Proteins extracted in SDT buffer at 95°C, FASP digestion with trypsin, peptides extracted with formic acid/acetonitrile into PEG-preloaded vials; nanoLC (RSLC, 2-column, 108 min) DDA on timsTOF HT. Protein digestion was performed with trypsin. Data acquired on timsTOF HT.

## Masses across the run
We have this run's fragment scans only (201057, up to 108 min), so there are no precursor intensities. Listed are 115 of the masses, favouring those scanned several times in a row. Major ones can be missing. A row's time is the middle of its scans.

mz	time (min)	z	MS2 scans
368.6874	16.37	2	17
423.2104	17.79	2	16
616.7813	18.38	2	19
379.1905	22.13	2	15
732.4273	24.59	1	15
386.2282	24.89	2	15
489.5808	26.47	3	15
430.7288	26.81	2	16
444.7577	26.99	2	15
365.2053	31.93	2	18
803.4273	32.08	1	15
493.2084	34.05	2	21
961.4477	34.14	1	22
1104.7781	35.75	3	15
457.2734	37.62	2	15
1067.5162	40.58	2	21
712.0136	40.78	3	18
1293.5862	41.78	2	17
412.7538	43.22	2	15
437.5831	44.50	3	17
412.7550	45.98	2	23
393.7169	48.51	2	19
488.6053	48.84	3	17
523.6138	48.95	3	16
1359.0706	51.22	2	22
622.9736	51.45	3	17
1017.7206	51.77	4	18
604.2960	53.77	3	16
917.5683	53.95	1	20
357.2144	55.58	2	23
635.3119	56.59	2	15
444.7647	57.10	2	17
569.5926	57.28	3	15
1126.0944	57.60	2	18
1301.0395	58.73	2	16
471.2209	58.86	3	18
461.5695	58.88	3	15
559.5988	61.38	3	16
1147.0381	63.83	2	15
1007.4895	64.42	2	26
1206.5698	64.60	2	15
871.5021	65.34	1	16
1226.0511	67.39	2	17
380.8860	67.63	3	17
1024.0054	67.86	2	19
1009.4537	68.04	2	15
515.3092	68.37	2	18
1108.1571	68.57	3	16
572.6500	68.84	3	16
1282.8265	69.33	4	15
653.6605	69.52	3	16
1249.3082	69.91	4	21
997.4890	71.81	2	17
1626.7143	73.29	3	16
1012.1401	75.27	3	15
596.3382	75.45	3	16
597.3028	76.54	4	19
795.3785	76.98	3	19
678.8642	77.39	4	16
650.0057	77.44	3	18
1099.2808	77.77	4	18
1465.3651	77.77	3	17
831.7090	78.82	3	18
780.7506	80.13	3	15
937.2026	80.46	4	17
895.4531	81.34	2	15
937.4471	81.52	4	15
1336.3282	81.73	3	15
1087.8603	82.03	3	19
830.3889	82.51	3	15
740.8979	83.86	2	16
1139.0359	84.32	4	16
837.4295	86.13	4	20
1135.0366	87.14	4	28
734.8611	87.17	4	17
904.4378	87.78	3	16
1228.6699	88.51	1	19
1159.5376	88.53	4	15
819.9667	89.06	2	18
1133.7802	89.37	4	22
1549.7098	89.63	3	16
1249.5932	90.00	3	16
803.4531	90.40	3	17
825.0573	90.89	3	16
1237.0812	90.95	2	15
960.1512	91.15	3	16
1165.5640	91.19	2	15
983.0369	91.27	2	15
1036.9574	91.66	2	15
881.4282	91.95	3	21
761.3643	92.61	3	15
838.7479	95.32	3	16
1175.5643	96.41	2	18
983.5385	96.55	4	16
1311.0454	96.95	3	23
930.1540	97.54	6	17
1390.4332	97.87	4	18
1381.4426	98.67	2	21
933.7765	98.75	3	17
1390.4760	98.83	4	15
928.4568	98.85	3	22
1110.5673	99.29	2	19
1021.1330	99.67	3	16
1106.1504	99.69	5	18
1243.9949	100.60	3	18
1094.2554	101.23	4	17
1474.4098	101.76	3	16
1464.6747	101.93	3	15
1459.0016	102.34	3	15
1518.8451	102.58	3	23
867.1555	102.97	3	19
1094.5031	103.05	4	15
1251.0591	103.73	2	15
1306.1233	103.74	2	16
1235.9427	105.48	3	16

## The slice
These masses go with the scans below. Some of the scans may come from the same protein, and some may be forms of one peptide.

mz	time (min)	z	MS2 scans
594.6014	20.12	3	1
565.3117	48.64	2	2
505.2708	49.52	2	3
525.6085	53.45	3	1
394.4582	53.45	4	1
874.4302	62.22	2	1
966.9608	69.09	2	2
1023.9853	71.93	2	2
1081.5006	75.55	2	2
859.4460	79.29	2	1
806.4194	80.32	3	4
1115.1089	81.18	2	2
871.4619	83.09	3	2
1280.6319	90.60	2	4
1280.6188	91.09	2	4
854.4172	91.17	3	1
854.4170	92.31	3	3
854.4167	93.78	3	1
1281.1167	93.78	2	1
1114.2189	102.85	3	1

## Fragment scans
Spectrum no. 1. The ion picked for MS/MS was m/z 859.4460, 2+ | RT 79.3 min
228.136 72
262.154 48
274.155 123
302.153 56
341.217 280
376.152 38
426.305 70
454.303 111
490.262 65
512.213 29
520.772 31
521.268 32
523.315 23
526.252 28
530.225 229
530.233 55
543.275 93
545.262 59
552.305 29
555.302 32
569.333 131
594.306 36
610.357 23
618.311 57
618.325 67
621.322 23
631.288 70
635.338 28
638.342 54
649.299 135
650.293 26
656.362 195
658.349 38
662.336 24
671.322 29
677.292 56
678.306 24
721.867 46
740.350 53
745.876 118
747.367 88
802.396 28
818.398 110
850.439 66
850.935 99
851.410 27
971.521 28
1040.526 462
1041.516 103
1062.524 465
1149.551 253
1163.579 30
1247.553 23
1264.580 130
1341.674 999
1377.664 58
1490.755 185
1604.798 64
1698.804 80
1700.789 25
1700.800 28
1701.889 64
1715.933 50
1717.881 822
Fragment annotation:
  228.136 b2
  262.154 y2
  341.217 b3
  426.305 a4
  454.303 b4
  490.262 y4
  552.305 b5-NH3
  569.333 b5
  618.325 y5
  638.342 b6-H2O
  656.362 b6
  745.876 y13^2
  747.367 y6
  818.398 y7
  850.439 parent-H2O^2
  850.935 parent-NH3^2
  971.521 b9
  1062.524 y9
  1149.551 y10
  1247.553 y11-NH3
  1264.580 y11
  1377.664 y12
  1490.755 y13
  1604.798 y14
  1717.881 parent
Best hit: LNLLDSPFAEQDISR
Confidence: firm

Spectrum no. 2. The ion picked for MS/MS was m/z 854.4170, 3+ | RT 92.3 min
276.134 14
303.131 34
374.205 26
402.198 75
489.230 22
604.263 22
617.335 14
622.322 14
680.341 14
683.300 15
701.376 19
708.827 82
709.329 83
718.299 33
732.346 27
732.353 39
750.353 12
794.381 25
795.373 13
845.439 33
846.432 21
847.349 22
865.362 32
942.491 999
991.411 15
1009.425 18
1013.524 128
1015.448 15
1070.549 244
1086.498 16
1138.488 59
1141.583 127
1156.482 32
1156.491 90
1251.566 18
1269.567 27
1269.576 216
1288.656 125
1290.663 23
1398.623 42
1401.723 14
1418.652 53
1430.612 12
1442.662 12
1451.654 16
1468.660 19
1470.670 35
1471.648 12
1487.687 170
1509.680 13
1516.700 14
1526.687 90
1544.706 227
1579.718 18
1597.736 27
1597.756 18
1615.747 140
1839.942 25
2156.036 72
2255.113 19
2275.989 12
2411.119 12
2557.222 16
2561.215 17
Fragment annotation:
  276.134 int(FAG)
  303.131 b3
  374.205 a4
  402.198 b4
  489.230 b5
  604.263 b6
  617.335 y5
  718.299 b7
  732.353 y6
  845.439 y7
  847.349 b8-H2O
  865.362 b8
  991.411 b10-H2O
  1009.425 b10
  1138.488 b11-H2O
  1156.491 b11
  1251.566 b12-H2O
  1269.576 b12
  1398.623 b13-H2O
  1470.670 b14-NH3
  1487.687 b14
  1526.687 b15-H2O
  1544.706 b15
  1597.736 b16-H2O
  1615.747 b16
  2561.215 parent
Best hit: STNVSN(deam)NFGSFLFAGATLDNDQIK
Confidence: good
Close rivals: STNVSNN(deam)FGSFLFAGATLDNDQIK, speculative
Localization is not certain.
From: a variant or close relative of Uncharacterized protein (A0A6M4B9K2, Pseudomonas phage Epa15)

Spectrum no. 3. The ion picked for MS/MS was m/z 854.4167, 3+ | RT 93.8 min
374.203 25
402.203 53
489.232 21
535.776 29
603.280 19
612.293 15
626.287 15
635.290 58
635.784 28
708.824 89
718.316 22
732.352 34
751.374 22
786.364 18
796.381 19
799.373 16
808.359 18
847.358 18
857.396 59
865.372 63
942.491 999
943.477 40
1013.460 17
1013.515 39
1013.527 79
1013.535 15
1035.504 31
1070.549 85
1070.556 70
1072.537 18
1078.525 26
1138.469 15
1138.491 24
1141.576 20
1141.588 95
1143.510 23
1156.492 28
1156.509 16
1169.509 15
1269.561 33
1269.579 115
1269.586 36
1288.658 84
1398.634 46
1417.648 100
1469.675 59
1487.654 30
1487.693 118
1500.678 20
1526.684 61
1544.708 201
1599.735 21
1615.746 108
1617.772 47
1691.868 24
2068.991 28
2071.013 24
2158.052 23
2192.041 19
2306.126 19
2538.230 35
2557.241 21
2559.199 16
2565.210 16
Same precursor as scan 2, but 2 min later. A modification may sit on another residue here, which would move the fragments between the two sites. The peaks in common include that scan's b5, b8, b11, b12, b14, b15, b16 and y6.
Fragment annotation:
  374.203 a4
  402.203 b4
  489.232 b5
  603.280 b6
  732.352 y6
  847.358 b8-H2O
  865.372 b8
  1138.469 b11-H2O
  1156.492 b11
  1269.579 b12
  1398.634 b13-H2O
  1469.675 b14-H2O
  1487.693 b14
  1526.684 b15-H2O
  1544.708 b15
  1615.746 b16
Best hit: STNVSNN(deam)FGSFLFAGATLDNDQIK
Confidence: fair
Close rivals: STNVSN(deam)NFGSFLFAGATLDNDQIK, speculative
Localization is not certain.
From: a variant or close relative of Uncharacterized protein (A0A6M4B9K2, Pseudomonas phage Epa15)

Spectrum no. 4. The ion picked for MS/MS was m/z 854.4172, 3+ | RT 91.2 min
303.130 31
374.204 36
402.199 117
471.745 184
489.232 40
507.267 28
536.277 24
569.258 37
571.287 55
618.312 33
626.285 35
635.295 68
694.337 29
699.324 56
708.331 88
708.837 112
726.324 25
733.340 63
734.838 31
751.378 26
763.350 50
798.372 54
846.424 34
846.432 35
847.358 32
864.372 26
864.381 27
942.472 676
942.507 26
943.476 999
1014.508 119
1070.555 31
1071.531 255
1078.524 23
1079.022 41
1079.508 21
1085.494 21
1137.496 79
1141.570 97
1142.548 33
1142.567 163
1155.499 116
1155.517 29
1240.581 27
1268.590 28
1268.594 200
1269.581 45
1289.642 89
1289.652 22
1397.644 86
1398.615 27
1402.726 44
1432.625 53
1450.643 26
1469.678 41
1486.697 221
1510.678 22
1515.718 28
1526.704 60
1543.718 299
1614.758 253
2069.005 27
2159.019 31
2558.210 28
The same precursor as scan 2. A modification may sit on another residue here, which would move the fragments between the two sites. The peaks in common include scan 2's b3, b4 and b5.
Fragment annotation:
  303.130 b3
  374.204 a4
  402.199 b4
  489.232 b5
  618.312 y5
  733.340 y6
  846.424 y7
  847.358 b8-NH3
  864.381 b8
  1137.496 b11-H2O
  1155.499 b11
  1268.590 b12
  1397.644 b13-H2O
  1398.615 b13-NH3
  1469.678 b14-NH3
  1486.697 b14
  1515.718 a15
  1526.704 b15-NH3
  1543.718 b15
  1614.758 b16
Best hit: STNVSNNFGSFLFAGATLDN(deam)DQIK
Confidence: fair
Close rivals: STNVSNNFGSFLFAGATLDNDQ(deam)IK, speculative
From: a variant or close relative of Uncharacterized protein (A0A6M4B9K2, Pseudomonas phage Epa15)

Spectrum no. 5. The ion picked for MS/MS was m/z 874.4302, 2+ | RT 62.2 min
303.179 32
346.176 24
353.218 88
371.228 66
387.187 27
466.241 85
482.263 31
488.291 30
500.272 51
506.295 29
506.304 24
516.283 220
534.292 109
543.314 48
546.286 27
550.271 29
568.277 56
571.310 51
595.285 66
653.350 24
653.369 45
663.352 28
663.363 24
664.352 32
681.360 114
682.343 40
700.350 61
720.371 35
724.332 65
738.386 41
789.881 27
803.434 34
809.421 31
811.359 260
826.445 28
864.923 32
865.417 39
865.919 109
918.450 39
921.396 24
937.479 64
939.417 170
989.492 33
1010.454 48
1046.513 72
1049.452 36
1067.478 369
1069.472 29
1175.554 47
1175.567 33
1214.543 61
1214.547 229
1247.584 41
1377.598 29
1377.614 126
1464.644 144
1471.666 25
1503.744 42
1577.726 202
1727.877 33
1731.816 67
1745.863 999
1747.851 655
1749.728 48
Fragment annotation:
  303.179 y2
  353.218 b4-H2O
  371.228 b4
  466.241 y3
  506.295 a5
  516.283 b5-H2O
  534.292 b5
  595.285 y4
  653.369 a6
  663.352 b6-H2O
  681.360 b6
  720.371 b7-H2O
  724.332 y5
  738.386 b7
  809.421 b8
  811.359 y6
  865.417 parent-H2O^2
  921.396 y7-H2O
  937.479 b9
  939.417 y7
  1010.454 y8
  1067.478 y9
  1214.543 y10
  1377.614 y11
  1464.644 y12
  1577.726 y13
Best hit: AVLSYFGAQSEEYQR
Confidence: good
From: a variant or close relative of Uncharacterized protein (A0A6M4B9K2, Pseudomonas phage Epa15)

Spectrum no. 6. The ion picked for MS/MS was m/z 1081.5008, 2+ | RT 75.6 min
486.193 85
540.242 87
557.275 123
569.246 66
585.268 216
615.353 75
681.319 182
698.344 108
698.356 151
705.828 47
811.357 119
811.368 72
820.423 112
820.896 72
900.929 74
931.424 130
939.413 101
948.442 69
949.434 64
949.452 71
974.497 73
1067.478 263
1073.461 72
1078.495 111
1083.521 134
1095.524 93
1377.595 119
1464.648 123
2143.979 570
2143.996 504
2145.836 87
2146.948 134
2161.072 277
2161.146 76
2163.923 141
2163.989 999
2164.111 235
Relative to scan 5, the neutral mass is about 414.14 Da heavier. Shared peaks include that scan's y6, y7, y9, y11 and y12. Moved by the same mass: scan 5's b5 to 948.442 (b9 here), b6 to 1095.524 (b10 here).
Fragment annotation:
  486.193 b5
  585.268 b6
  681.319 b7-NH3
  698.344 b7
  811.357 y6
  931.424 y16^2
  939.413 y7
  948.442 b9
  949.452 b9 isotope
  1067.478 y9
  1078.495 b10-NH3
  1095.524 b10
  1377.595 y11
  1464.648 y12
Best hit: DNANAVLSYFGAQSEEYQR
Confidence: firm
From: a variant or close relative of Uncharacterized protein (A0A6M4B9K2, Pseudomonas phage Epa15)

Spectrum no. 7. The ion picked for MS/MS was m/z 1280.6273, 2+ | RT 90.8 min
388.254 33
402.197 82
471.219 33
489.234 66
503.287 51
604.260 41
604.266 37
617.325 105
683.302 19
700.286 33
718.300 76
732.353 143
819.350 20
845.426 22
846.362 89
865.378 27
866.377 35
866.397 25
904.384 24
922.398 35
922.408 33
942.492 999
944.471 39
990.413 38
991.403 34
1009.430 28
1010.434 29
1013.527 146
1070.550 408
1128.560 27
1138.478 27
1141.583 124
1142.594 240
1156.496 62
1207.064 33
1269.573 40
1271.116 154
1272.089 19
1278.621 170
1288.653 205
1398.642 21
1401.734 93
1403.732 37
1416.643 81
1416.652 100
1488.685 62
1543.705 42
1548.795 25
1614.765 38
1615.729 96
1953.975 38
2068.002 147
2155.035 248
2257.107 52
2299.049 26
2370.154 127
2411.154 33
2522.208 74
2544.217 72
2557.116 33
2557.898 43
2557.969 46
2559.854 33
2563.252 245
Against scan 2, this peptide measures about 0.99 Da lighter. The peaks in common include scan 2's b4, b5, y5, y6 and y7. Moved by the same mass: that scan's b15 to 1543.705, b16 to 1614.765.
Fragment annotation:
  388.254 y3
  402.197 b4
  471.219 b5-H2O
  489.234 b5
  503.287 y4
  617.325 y5
  700.286 b7-NH3
  732.353 y6
  845.426 y7
  846.362 b8-H2O
  904.384 b9-NH3
  990.413 b10-H2O
  991.403 b10-NH3
  1128.560 y11-NH3
  1138.478 b11-NH3
  1272.089 parent-NH3^2
  1398.642 b13-NH3
  1543.705 b15
  1614.765 b16
Best hit: STNVSNNFGSFLFAGATLDNDQIK
Confidence: good
From: a variant or close relative of Uncharacterized protein (A0A6M4B9K2, Pseudomonas phage Epa15)

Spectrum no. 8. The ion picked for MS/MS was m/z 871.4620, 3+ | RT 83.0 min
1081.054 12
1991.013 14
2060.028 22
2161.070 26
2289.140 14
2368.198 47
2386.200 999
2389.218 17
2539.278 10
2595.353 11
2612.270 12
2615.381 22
Fragment annotation:
  1081.054 y19^2
  2060.028 y18
  2161.070 y19
  2289.140 y20
  2368.198 y21-H2O
  2386.200 y21
Best hit: LIPQTAAFRPDATGWNWEVNVVK
Confidence: tentative

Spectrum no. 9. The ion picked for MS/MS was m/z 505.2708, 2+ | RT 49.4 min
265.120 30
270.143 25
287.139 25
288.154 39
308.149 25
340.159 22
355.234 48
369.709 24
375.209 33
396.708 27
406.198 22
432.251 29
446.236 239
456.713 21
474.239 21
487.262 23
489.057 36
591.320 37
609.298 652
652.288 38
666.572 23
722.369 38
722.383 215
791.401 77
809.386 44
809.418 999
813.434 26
Fragment annotation:
  270.143 b3-H2O
  288.154 b3
  446.236 y4
  609.298 y5
  722.383 y6
  791.401 y7-H2O
  809.418 y7
Best hit: SLSLYAAER
Confidence: firm

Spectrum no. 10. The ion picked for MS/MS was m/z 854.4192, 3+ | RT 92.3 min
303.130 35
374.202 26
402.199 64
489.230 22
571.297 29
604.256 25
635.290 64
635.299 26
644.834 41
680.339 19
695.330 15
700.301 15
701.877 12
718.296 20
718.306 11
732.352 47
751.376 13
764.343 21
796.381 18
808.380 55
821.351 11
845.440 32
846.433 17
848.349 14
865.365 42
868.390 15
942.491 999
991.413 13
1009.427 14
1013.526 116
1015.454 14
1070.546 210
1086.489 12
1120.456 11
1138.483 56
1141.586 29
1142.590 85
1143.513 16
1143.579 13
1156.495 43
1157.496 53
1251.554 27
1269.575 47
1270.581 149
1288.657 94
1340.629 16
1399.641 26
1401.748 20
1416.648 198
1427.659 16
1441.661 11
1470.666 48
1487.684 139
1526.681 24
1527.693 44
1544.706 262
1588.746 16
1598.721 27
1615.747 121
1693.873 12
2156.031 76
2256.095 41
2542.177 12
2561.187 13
The same precursor as scan 2 and at about the same time. Shared peaks include that scan's b10, b11, b12, b14, b15, b16, y6 and y7.
Fragment annotation:
  303.130 b3
  374.202 a4
  402.199 b4
  489.230 b5
  604.256 b6
  700.301 b7-H2O
  718.296 b7
  732.352 y6
  845.440 y7
  848.349 b8-NH3
  865.365 b8
  991.413 b10-H2O
  1009.427 b10
  1138.483 b11-H2O
  1156.495 b11
  1157.496 b11 isotope
  1251.554 b12-H2O
  1269.575 b12
  1416.648 b13
  1470.666 b14-NH3
  1487.684 b14
  1526.681 b15-H2O
  1527.693 b15-NH3
  1544.706 b15
  1598.721 b16-NH3
  1615.747 b16
Best hit: STNVSN(deam)NFGSFLFAGATLDNDQIK
Confidence: good
From: a variant or close relative of Uncharacterized protein (A0A6M4B9K2, Pseudomonas phage Epa15)

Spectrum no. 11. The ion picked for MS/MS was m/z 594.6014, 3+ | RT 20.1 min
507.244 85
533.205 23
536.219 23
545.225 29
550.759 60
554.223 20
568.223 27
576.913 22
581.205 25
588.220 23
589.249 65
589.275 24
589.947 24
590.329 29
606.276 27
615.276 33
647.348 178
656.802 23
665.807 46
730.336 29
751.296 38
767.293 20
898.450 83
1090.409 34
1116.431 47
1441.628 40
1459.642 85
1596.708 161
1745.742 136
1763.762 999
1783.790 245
Fragment annotation:
  507.244 y11^2
  536.219 b5-NH3
  550.759 y12^2
  568.223 b11^2
  588.220 b12-NH3^2
  590.329 y6
  606.276 y13-H2O^2
  615.276 y13^2
  647.348 y7
  656.802 y14-H2O^2
  665.807 y14^2
  730.336 y15^2
  751.296 b7-H2O
  898.450 y10
  1441.628 y15-H2O
  1459.642 y15
  1596.708 y16
Best hit: QGHETESN(deam)GGHGGTGLSR
Confidence: firm

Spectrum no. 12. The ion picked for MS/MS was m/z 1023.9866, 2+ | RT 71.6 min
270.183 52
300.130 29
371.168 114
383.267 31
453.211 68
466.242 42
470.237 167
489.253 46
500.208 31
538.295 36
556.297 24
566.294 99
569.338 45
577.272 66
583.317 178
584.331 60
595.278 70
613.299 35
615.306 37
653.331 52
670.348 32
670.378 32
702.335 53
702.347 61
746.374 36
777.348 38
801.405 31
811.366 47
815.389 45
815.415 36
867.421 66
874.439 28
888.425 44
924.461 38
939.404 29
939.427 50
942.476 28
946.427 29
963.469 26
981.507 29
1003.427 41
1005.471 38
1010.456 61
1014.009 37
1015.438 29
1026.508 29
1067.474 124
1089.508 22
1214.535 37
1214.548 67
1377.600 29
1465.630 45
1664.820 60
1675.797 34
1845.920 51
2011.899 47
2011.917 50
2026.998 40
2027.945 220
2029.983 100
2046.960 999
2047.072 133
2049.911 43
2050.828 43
Relative to scan 6, the neutral mass is about 115.03 Da lighter. Recurring here: scan 6's y6, y7, y9 and y11. Moved by the same mass: scan 6's b5 to 371.168 (b4 here), b6 to 470.237 (b5 here), b7 to 583.317 (b6 here).
Fragment annotation:
  300.130 b3
  371.168 b4
  453.211 b5-NH3
  466.242 y3
  470.237 b5
  566.294 b6-NH3
  577.272 y4-H2O
  583.317 b6
  595.278 y4
  653.331 b7-NH3
  670.348 b7
  811.366 y6
  815.415 b8-H2O
  939.427 y7
  963.469 b9-NH3
  1010.456 y8
  1067.474 y9
  1214.548 y10
  1377.600 y11
  2046.960 parent
Best hit: NANAVLSYFGAQSEEYQR
Confidence: firm
From: a variant or close relative of Uncharacterized protein (A0A6M4B9K2, Pseudomonas phage Epa15)

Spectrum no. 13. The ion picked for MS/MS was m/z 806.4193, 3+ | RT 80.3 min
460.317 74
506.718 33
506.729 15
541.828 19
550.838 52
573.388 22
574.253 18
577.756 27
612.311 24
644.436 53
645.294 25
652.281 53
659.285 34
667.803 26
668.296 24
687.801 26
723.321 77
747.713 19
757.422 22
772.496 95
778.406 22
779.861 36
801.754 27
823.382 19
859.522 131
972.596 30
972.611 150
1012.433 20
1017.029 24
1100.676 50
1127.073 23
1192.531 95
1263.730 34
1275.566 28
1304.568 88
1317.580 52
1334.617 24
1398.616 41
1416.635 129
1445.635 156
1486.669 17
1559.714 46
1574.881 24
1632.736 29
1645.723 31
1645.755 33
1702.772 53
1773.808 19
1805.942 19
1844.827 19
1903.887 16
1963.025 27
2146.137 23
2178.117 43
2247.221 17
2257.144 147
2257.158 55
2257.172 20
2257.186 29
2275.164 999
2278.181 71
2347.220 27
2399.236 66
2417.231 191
Fragment annotation:
  460.317 y4
  541.828 y10-H2O^2
  550.838 y10^2
  573.388 y5
  577.756 b11^2
  612.311 b6
  644.436 y6
  659.285 b12^2
  723.321 b13^2
  772.496 y7
  779.861 b14^2
  823.382 b15^2
  859.522 y8
  972.611 y9
  1100.676 y10
  1127.073 b21-H2O^2
  1263.730 y11
  1317.580 b12
  1445.635 b13
  1645.755 b15
  1773.808 b16
  1805.942 y16
  1844.827 b17
  2178.117 y19
  2257.144 y20-H2O
  2275.164 y20
  2417.231 parent
Best hit: AAPSERPQDSDYQLSQALSLLK
Confidence: firm

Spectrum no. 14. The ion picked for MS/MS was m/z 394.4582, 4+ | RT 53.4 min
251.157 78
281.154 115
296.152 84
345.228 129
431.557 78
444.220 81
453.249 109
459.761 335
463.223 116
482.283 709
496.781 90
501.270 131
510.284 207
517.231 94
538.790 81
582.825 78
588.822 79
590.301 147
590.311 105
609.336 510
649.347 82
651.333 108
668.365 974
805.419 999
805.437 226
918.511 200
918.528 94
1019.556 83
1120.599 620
Fragment annotation:
  345.228 y3
  453.249 int(TTIH)
  459.761 y7^2
  482.283 y4
  501.270 y8-H2O^2
  510.284 y8^2
  609.336 y10^2
  651.333 y5-NH3
  668.365 y5
  805.419 y6
  918.511 y7
  1019.556 y8
  1120.599 y9
Best hit: LDEPTTIHWHGIR
Confidence: firm

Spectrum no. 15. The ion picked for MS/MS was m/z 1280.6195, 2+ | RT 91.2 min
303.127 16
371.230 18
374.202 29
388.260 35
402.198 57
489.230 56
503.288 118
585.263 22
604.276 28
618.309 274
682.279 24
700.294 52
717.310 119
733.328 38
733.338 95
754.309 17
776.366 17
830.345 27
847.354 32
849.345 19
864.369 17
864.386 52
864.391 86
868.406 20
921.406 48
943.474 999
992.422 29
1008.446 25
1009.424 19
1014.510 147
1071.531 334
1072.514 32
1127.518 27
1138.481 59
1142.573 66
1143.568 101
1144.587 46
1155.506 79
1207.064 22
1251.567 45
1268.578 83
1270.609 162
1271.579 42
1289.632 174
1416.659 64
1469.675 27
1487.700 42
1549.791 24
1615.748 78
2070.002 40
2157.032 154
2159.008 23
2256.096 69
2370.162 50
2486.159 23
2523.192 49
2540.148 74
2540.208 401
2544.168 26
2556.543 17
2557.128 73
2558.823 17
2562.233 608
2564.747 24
The same precursor as scan 7 and at about the same time. Recurring here: that scan's b4, b5, y3 and y4.
Fragment annotation:
  303.127 b3
  371.230 y3-NH3
  374.202 a4
  388.260 y3
  402.198 b4
  489.230 b5
  503.288 y4
  585.263 b6-H2O
  700.294 b7-NH3
  717.310 b7
  847.354 b8-NH3
  864.386 b8
  921.406 b9
  1008.446 b10
  1071.531 y20-NH3^2
  1127.518 a11
  1138.481 b11-NH3
  1155.506 b11
  1251.567 b12-NH3
  1268.578 b12
  1469.675 b14-NH3
  2159.008 y20
Best hit: STNVSNNFGSFLFAGATLDNDQIK
Confidence: good
From: a variant or close relative of Uncharacterized protein (A0A6M4B9K2, Pseudomonas phage Epa15)

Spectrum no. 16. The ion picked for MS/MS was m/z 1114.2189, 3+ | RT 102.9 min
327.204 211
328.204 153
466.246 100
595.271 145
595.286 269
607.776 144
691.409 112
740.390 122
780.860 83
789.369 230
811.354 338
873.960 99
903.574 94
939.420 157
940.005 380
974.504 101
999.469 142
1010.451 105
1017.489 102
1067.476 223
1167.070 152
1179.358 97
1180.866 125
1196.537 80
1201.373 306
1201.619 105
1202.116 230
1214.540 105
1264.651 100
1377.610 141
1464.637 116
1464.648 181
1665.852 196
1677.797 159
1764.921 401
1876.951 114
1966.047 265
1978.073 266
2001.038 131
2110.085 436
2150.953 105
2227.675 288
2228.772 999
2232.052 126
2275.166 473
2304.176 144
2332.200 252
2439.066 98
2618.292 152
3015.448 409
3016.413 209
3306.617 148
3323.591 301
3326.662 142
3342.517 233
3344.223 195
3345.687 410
Compared with scan 6, this peptide measures about 1178.65 Da heavier. The peaks in common include scan 6's y6, y7, y9, y11 and y12.
Fragment annotation:
  327.204 b3
  466.246 y3
  595.286 y4
  607.776 y10^2
  691.409 b7
  780.860 y13-NH3^2
  789.369 y13^2
  811.354 y6
  903.574 b9
  939.420 y7
  1010.451 y8
  1067.476 y9
  1196.537 y10-H2O
  1214.540 y10
  1377.610 y11
  1464.637 y12
  2110.085 b20-NH3
Best hit: NVIPPGIVIEFDNANAVLSYFGAQSEEYQR
Confidence: good
From: a variant or close relative of Uncharacterized protein (A0A6M4B9K2, Pseudomonas phage Epa15)

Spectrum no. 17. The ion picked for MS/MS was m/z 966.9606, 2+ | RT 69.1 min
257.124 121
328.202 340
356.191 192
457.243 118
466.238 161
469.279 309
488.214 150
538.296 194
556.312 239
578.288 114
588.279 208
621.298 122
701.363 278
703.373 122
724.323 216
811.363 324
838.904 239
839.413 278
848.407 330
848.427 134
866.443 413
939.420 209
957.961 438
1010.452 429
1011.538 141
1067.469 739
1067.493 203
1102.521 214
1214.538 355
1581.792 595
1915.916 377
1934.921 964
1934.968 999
Compared with scan 12, this peptide measures about 114.05 Da lighter. The peaks in common include that scan's y3, y6, y7, y8, y9 and y10. Moved by the same mass: scan 12's b5 to 356.191 (b4 here).
Fragment annotation:
  257.124 b3
  356.191 b4
  466.238 y3
  469.279 b5
  538.296 b6-H2O
  556.312 b6
  701.363 b7-H2O
  724.323 y5
  811.363 y6
  838.904 y14^2
  839.413 y14^2 isotope
  848.427 b8-H2O
  866.443 b8
  939.420 y7
  957.961 parent-H2O^2
  1010.452 y8
  1067.469 y9
  1214.538 y10
Best hit: ANAVLSYFGAQSEEYQR
Confidence: firm
From: a variant or close relative of Uncharacterized protein (A0A6M4B9K2, Pseudomonas phage Epa15)

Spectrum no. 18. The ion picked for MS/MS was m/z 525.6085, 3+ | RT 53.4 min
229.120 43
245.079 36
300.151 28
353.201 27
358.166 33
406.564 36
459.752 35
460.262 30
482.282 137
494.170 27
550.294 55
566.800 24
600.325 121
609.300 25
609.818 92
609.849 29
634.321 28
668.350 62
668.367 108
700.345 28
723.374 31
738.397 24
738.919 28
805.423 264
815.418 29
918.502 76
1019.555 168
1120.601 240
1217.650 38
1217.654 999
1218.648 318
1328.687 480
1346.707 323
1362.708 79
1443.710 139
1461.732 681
Same neutral mass as scan 14, at another charge and at about the same time. The peaks in common include scan 14's y4, y5, y6, y7, y7^2, y8 and y9.
Fragment annotation:
  229.120 b2
  245.079 int(DE)
  358.166 b3
  459.752 y7^2
  482.282 y4
  600.325 y10-H2O^2
  668.367 y5
  805.423 y6
  918.502 y7
  1019.555 y8
  1120.601 y9
  1217.654 y10
  1218.648 y10 isotope
  1328.687 y11-H2O
  1346.707 y11
  1443.710 y12-H2O
  1461.732 y12
Best hit: LDEPTTIHWHGIR
Confidence: firm

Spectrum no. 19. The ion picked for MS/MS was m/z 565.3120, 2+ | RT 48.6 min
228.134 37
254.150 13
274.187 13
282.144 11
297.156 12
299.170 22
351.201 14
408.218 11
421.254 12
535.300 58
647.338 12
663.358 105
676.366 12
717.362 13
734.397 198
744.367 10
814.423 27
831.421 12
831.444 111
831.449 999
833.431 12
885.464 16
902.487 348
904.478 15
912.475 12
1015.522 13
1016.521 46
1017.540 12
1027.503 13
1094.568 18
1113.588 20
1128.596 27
Fragment annotation:
  228.134 b2
  274.187 y2
  282.144 b3-NH3
  297.156 int(PAQ)
  299.170 b3
  421.254 y3
  535.300 y4
  663.358 y5
  717.362 y6-NH3
  734.397 y6
  814.423 y7-NH3
  831.449 y7
  885.464 y8-NH3
  902.487 y8
  1016.521 y9
Best hit: LNAPAQNFVR
Confidence: firm

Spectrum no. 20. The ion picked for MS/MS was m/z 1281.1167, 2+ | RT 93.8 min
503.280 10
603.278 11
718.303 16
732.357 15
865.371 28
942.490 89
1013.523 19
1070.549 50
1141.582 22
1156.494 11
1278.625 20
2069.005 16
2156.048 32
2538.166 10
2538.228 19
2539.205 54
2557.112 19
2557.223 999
The same neutral mass as scan 2, in a different charge state, but 2 min later. A modification may sit on another residue here, which would move the fragments between the two sites. Recurring here: scan 2's b7, b8, b11 and y6.
Fragment annotation:
  503.280 y4
  603.278 b6
  718.303 b7
  732.357 y6
  865.371 b8
  1156.494 b11
Best hit: STNVSNN(deam)FGSFLFAGATLDNDQIK
Confidence: fair
Close rivals: STN(deam)VSNNFGSFLFAGATLDNDQIK, speculative; STNVSN(deam)NFGSFLFAGATLDNDQIK, speculative
Localization is not certain.
From: a variant or close relative of Uncharacterized protein (A0A6M4B9K2, Pseudomonas phage Epa15)

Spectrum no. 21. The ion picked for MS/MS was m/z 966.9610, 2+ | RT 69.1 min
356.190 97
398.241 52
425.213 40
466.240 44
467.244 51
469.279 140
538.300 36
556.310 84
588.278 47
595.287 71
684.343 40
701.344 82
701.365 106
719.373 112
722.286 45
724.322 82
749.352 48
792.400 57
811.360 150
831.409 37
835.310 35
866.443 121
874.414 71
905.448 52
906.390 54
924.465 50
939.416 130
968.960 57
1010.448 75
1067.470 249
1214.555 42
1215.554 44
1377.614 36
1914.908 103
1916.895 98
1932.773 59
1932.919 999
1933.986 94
The same precursor as scan 17 and at about the same time. The peaks in common include scan 17's b8, y3, y5, y6, y7, y8, y9 and y10.
Fragment annotation:
  356.190 b4
  398.241 int(NAVL)
  466.240 y3
  469.279 b5
  538.300 b6-H2O
  556.310 b6
  595.287 y4
  701.365 b7-H2O
  719.373 b7
  724.322 y5
  811.360 y6
  866.443 b8
  874.414 y15^2
  905.448 b9-H2O
  939.416 y7
  1010.448 y8
  1067.470 y9
  1214.555 y10
  1215.554 y10 isotope
  1377.614 y11
  1932.919 parent
Best hit: ANAVLSYFGAQSEEYQR
Confidence: firm
From: a variant or close relative of Uncharacterized protein (A0A6M4B9K2, Pseudomonas phage Epa15)

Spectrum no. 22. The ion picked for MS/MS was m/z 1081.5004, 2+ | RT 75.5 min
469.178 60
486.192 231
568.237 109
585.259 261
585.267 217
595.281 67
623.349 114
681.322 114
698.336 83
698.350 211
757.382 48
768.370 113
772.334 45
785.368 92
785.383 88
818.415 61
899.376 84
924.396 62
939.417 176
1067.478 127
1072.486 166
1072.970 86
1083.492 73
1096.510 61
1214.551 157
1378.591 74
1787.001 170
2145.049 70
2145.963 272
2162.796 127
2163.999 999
The same precursor as scan 6 and at about the same time. Recurring here: that scan's b5, b6, b7, y7 and y9.
Fragment annotation:
  486.192 b5
  568.237 b6-NH3
  585.259 b6
  595.281 y4
  681.322 b7-NH3
  698.350 b7
  757.382 a8
  785.383 b8
  939.417 y7
  1067.478 y9
  1072.486 parent-H2O^2
  1072.970 parent-NH3^2
  1214.551 y10
Best hit: DNANAVLSYFGAQSEEYQR
Confidence: good
From: a variant or close relative of Uncharacterized protein (A0A6M4B9K2, Pseudomonas phage Epa15)

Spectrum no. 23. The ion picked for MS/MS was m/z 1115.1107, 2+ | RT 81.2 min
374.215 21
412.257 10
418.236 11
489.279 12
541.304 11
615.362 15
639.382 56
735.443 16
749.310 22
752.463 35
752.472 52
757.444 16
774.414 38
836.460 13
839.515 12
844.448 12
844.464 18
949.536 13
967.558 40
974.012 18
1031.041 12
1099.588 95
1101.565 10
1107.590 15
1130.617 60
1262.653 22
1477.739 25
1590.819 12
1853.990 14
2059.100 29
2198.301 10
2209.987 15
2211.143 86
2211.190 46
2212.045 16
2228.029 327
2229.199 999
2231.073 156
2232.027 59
Fragment annotation:
  374.215 y3
  412.257 b4
  615.362 y5
  639.382 b6
  735.443 b7-NH3
  752.463 b7
  757.444 y7
  844.464 y8
  949.536 b9-H2O
  967.558 b9
  1099.588 y11
  1130.617 b10
  1262.653 y12
  1477.739 y14
  1590.819 y15
  2059.100 y19
  2229.199 parent
Best hit: GILQQVISQYPGTSAAQLAQR
Confidence: firm

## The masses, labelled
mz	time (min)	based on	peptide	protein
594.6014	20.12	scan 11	QGHETESN(deam)GGHGGTGLSR	-
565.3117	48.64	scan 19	LNAPAQNFVR	-
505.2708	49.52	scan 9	SLSLYAAER	-
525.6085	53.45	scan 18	LDEPTTIHWHGIR	-
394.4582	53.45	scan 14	LDEPTTIHWHGIR	-
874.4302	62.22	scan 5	AVLSYFGAQSEEYQR	a variant or close relative of Uncharacterized protein (A0A6M4B9K2)
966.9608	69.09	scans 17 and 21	ANAVLSYFGAQSEEYQR	a variant or close relative of Uncharacterized protein (A0A6M4B9K2)
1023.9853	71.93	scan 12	NANAVLSYFGAQSEEYQR	a variant or close relative of Uncharacterized protein (A0A6M4B9K2)
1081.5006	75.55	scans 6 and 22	DNANAVLSYFGAQSEEYQR	a variant or close relative of Uncharacterized protein (A0A6M4B9K2)
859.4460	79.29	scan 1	LNLLDSPFAEQDISR	-
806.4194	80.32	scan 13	AAPSERPQDSDYQLSQALSLLK	-
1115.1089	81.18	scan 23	GILQQVISQYPGTSAAQLAQR	-
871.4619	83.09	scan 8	LIPQTAAFRPDATGWNWEVNVVK (uncertain)	-
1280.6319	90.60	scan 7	STNVSNNFGSFLFAGATLDNDQIK	a variant or close relative of Uncharacterized protein (A0A6M4B9K2)
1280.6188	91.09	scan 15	STNVSNNFGSFLFAGATLDNDQIK	a variant or close relative of Uncharacterized protein (A0A6M4B9K2)
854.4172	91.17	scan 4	STNVSNNFGSFLFAGATLDN(deam)DQIK (uncertain)	a variant or close relative of Uncharacterized protein (A0A6M4B9K2)
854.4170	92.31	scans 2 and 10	STNVSN(deam)NFGSFLFAGATLDNDQIK	a variant or close relative of Uncharacterized protein (A0A6M4B9K2)
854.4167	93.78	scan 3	STNVSNN(deam)FGSFLFAGATLDNDQIK (site uncertain)	a variant or close relative of Uncharacterized protein (A0A6M4B9K2)
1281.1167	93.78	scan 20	STNVSNN(deam)FGSFLFAGATLDNDQIK (site uncertain)	a variant or close relative of Uncharacterized protein (A0A6M4B9K2)
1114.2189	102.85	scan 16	NVIPPGIVIEFDNANAVLSYFGAQSEEYQR	a variant or close relative of Uncharacterized protein (A0A6M4B9K2)

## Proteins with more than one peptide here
- Scans 2, 3, 4, 5, 6, 7, 10, 12, 15, 16, 17, 20, 21 and 22: 6 peptides of Uncharacterized protein (A0A6M4B9K2, Pseudomonas phage Epa15) or of its close relatives.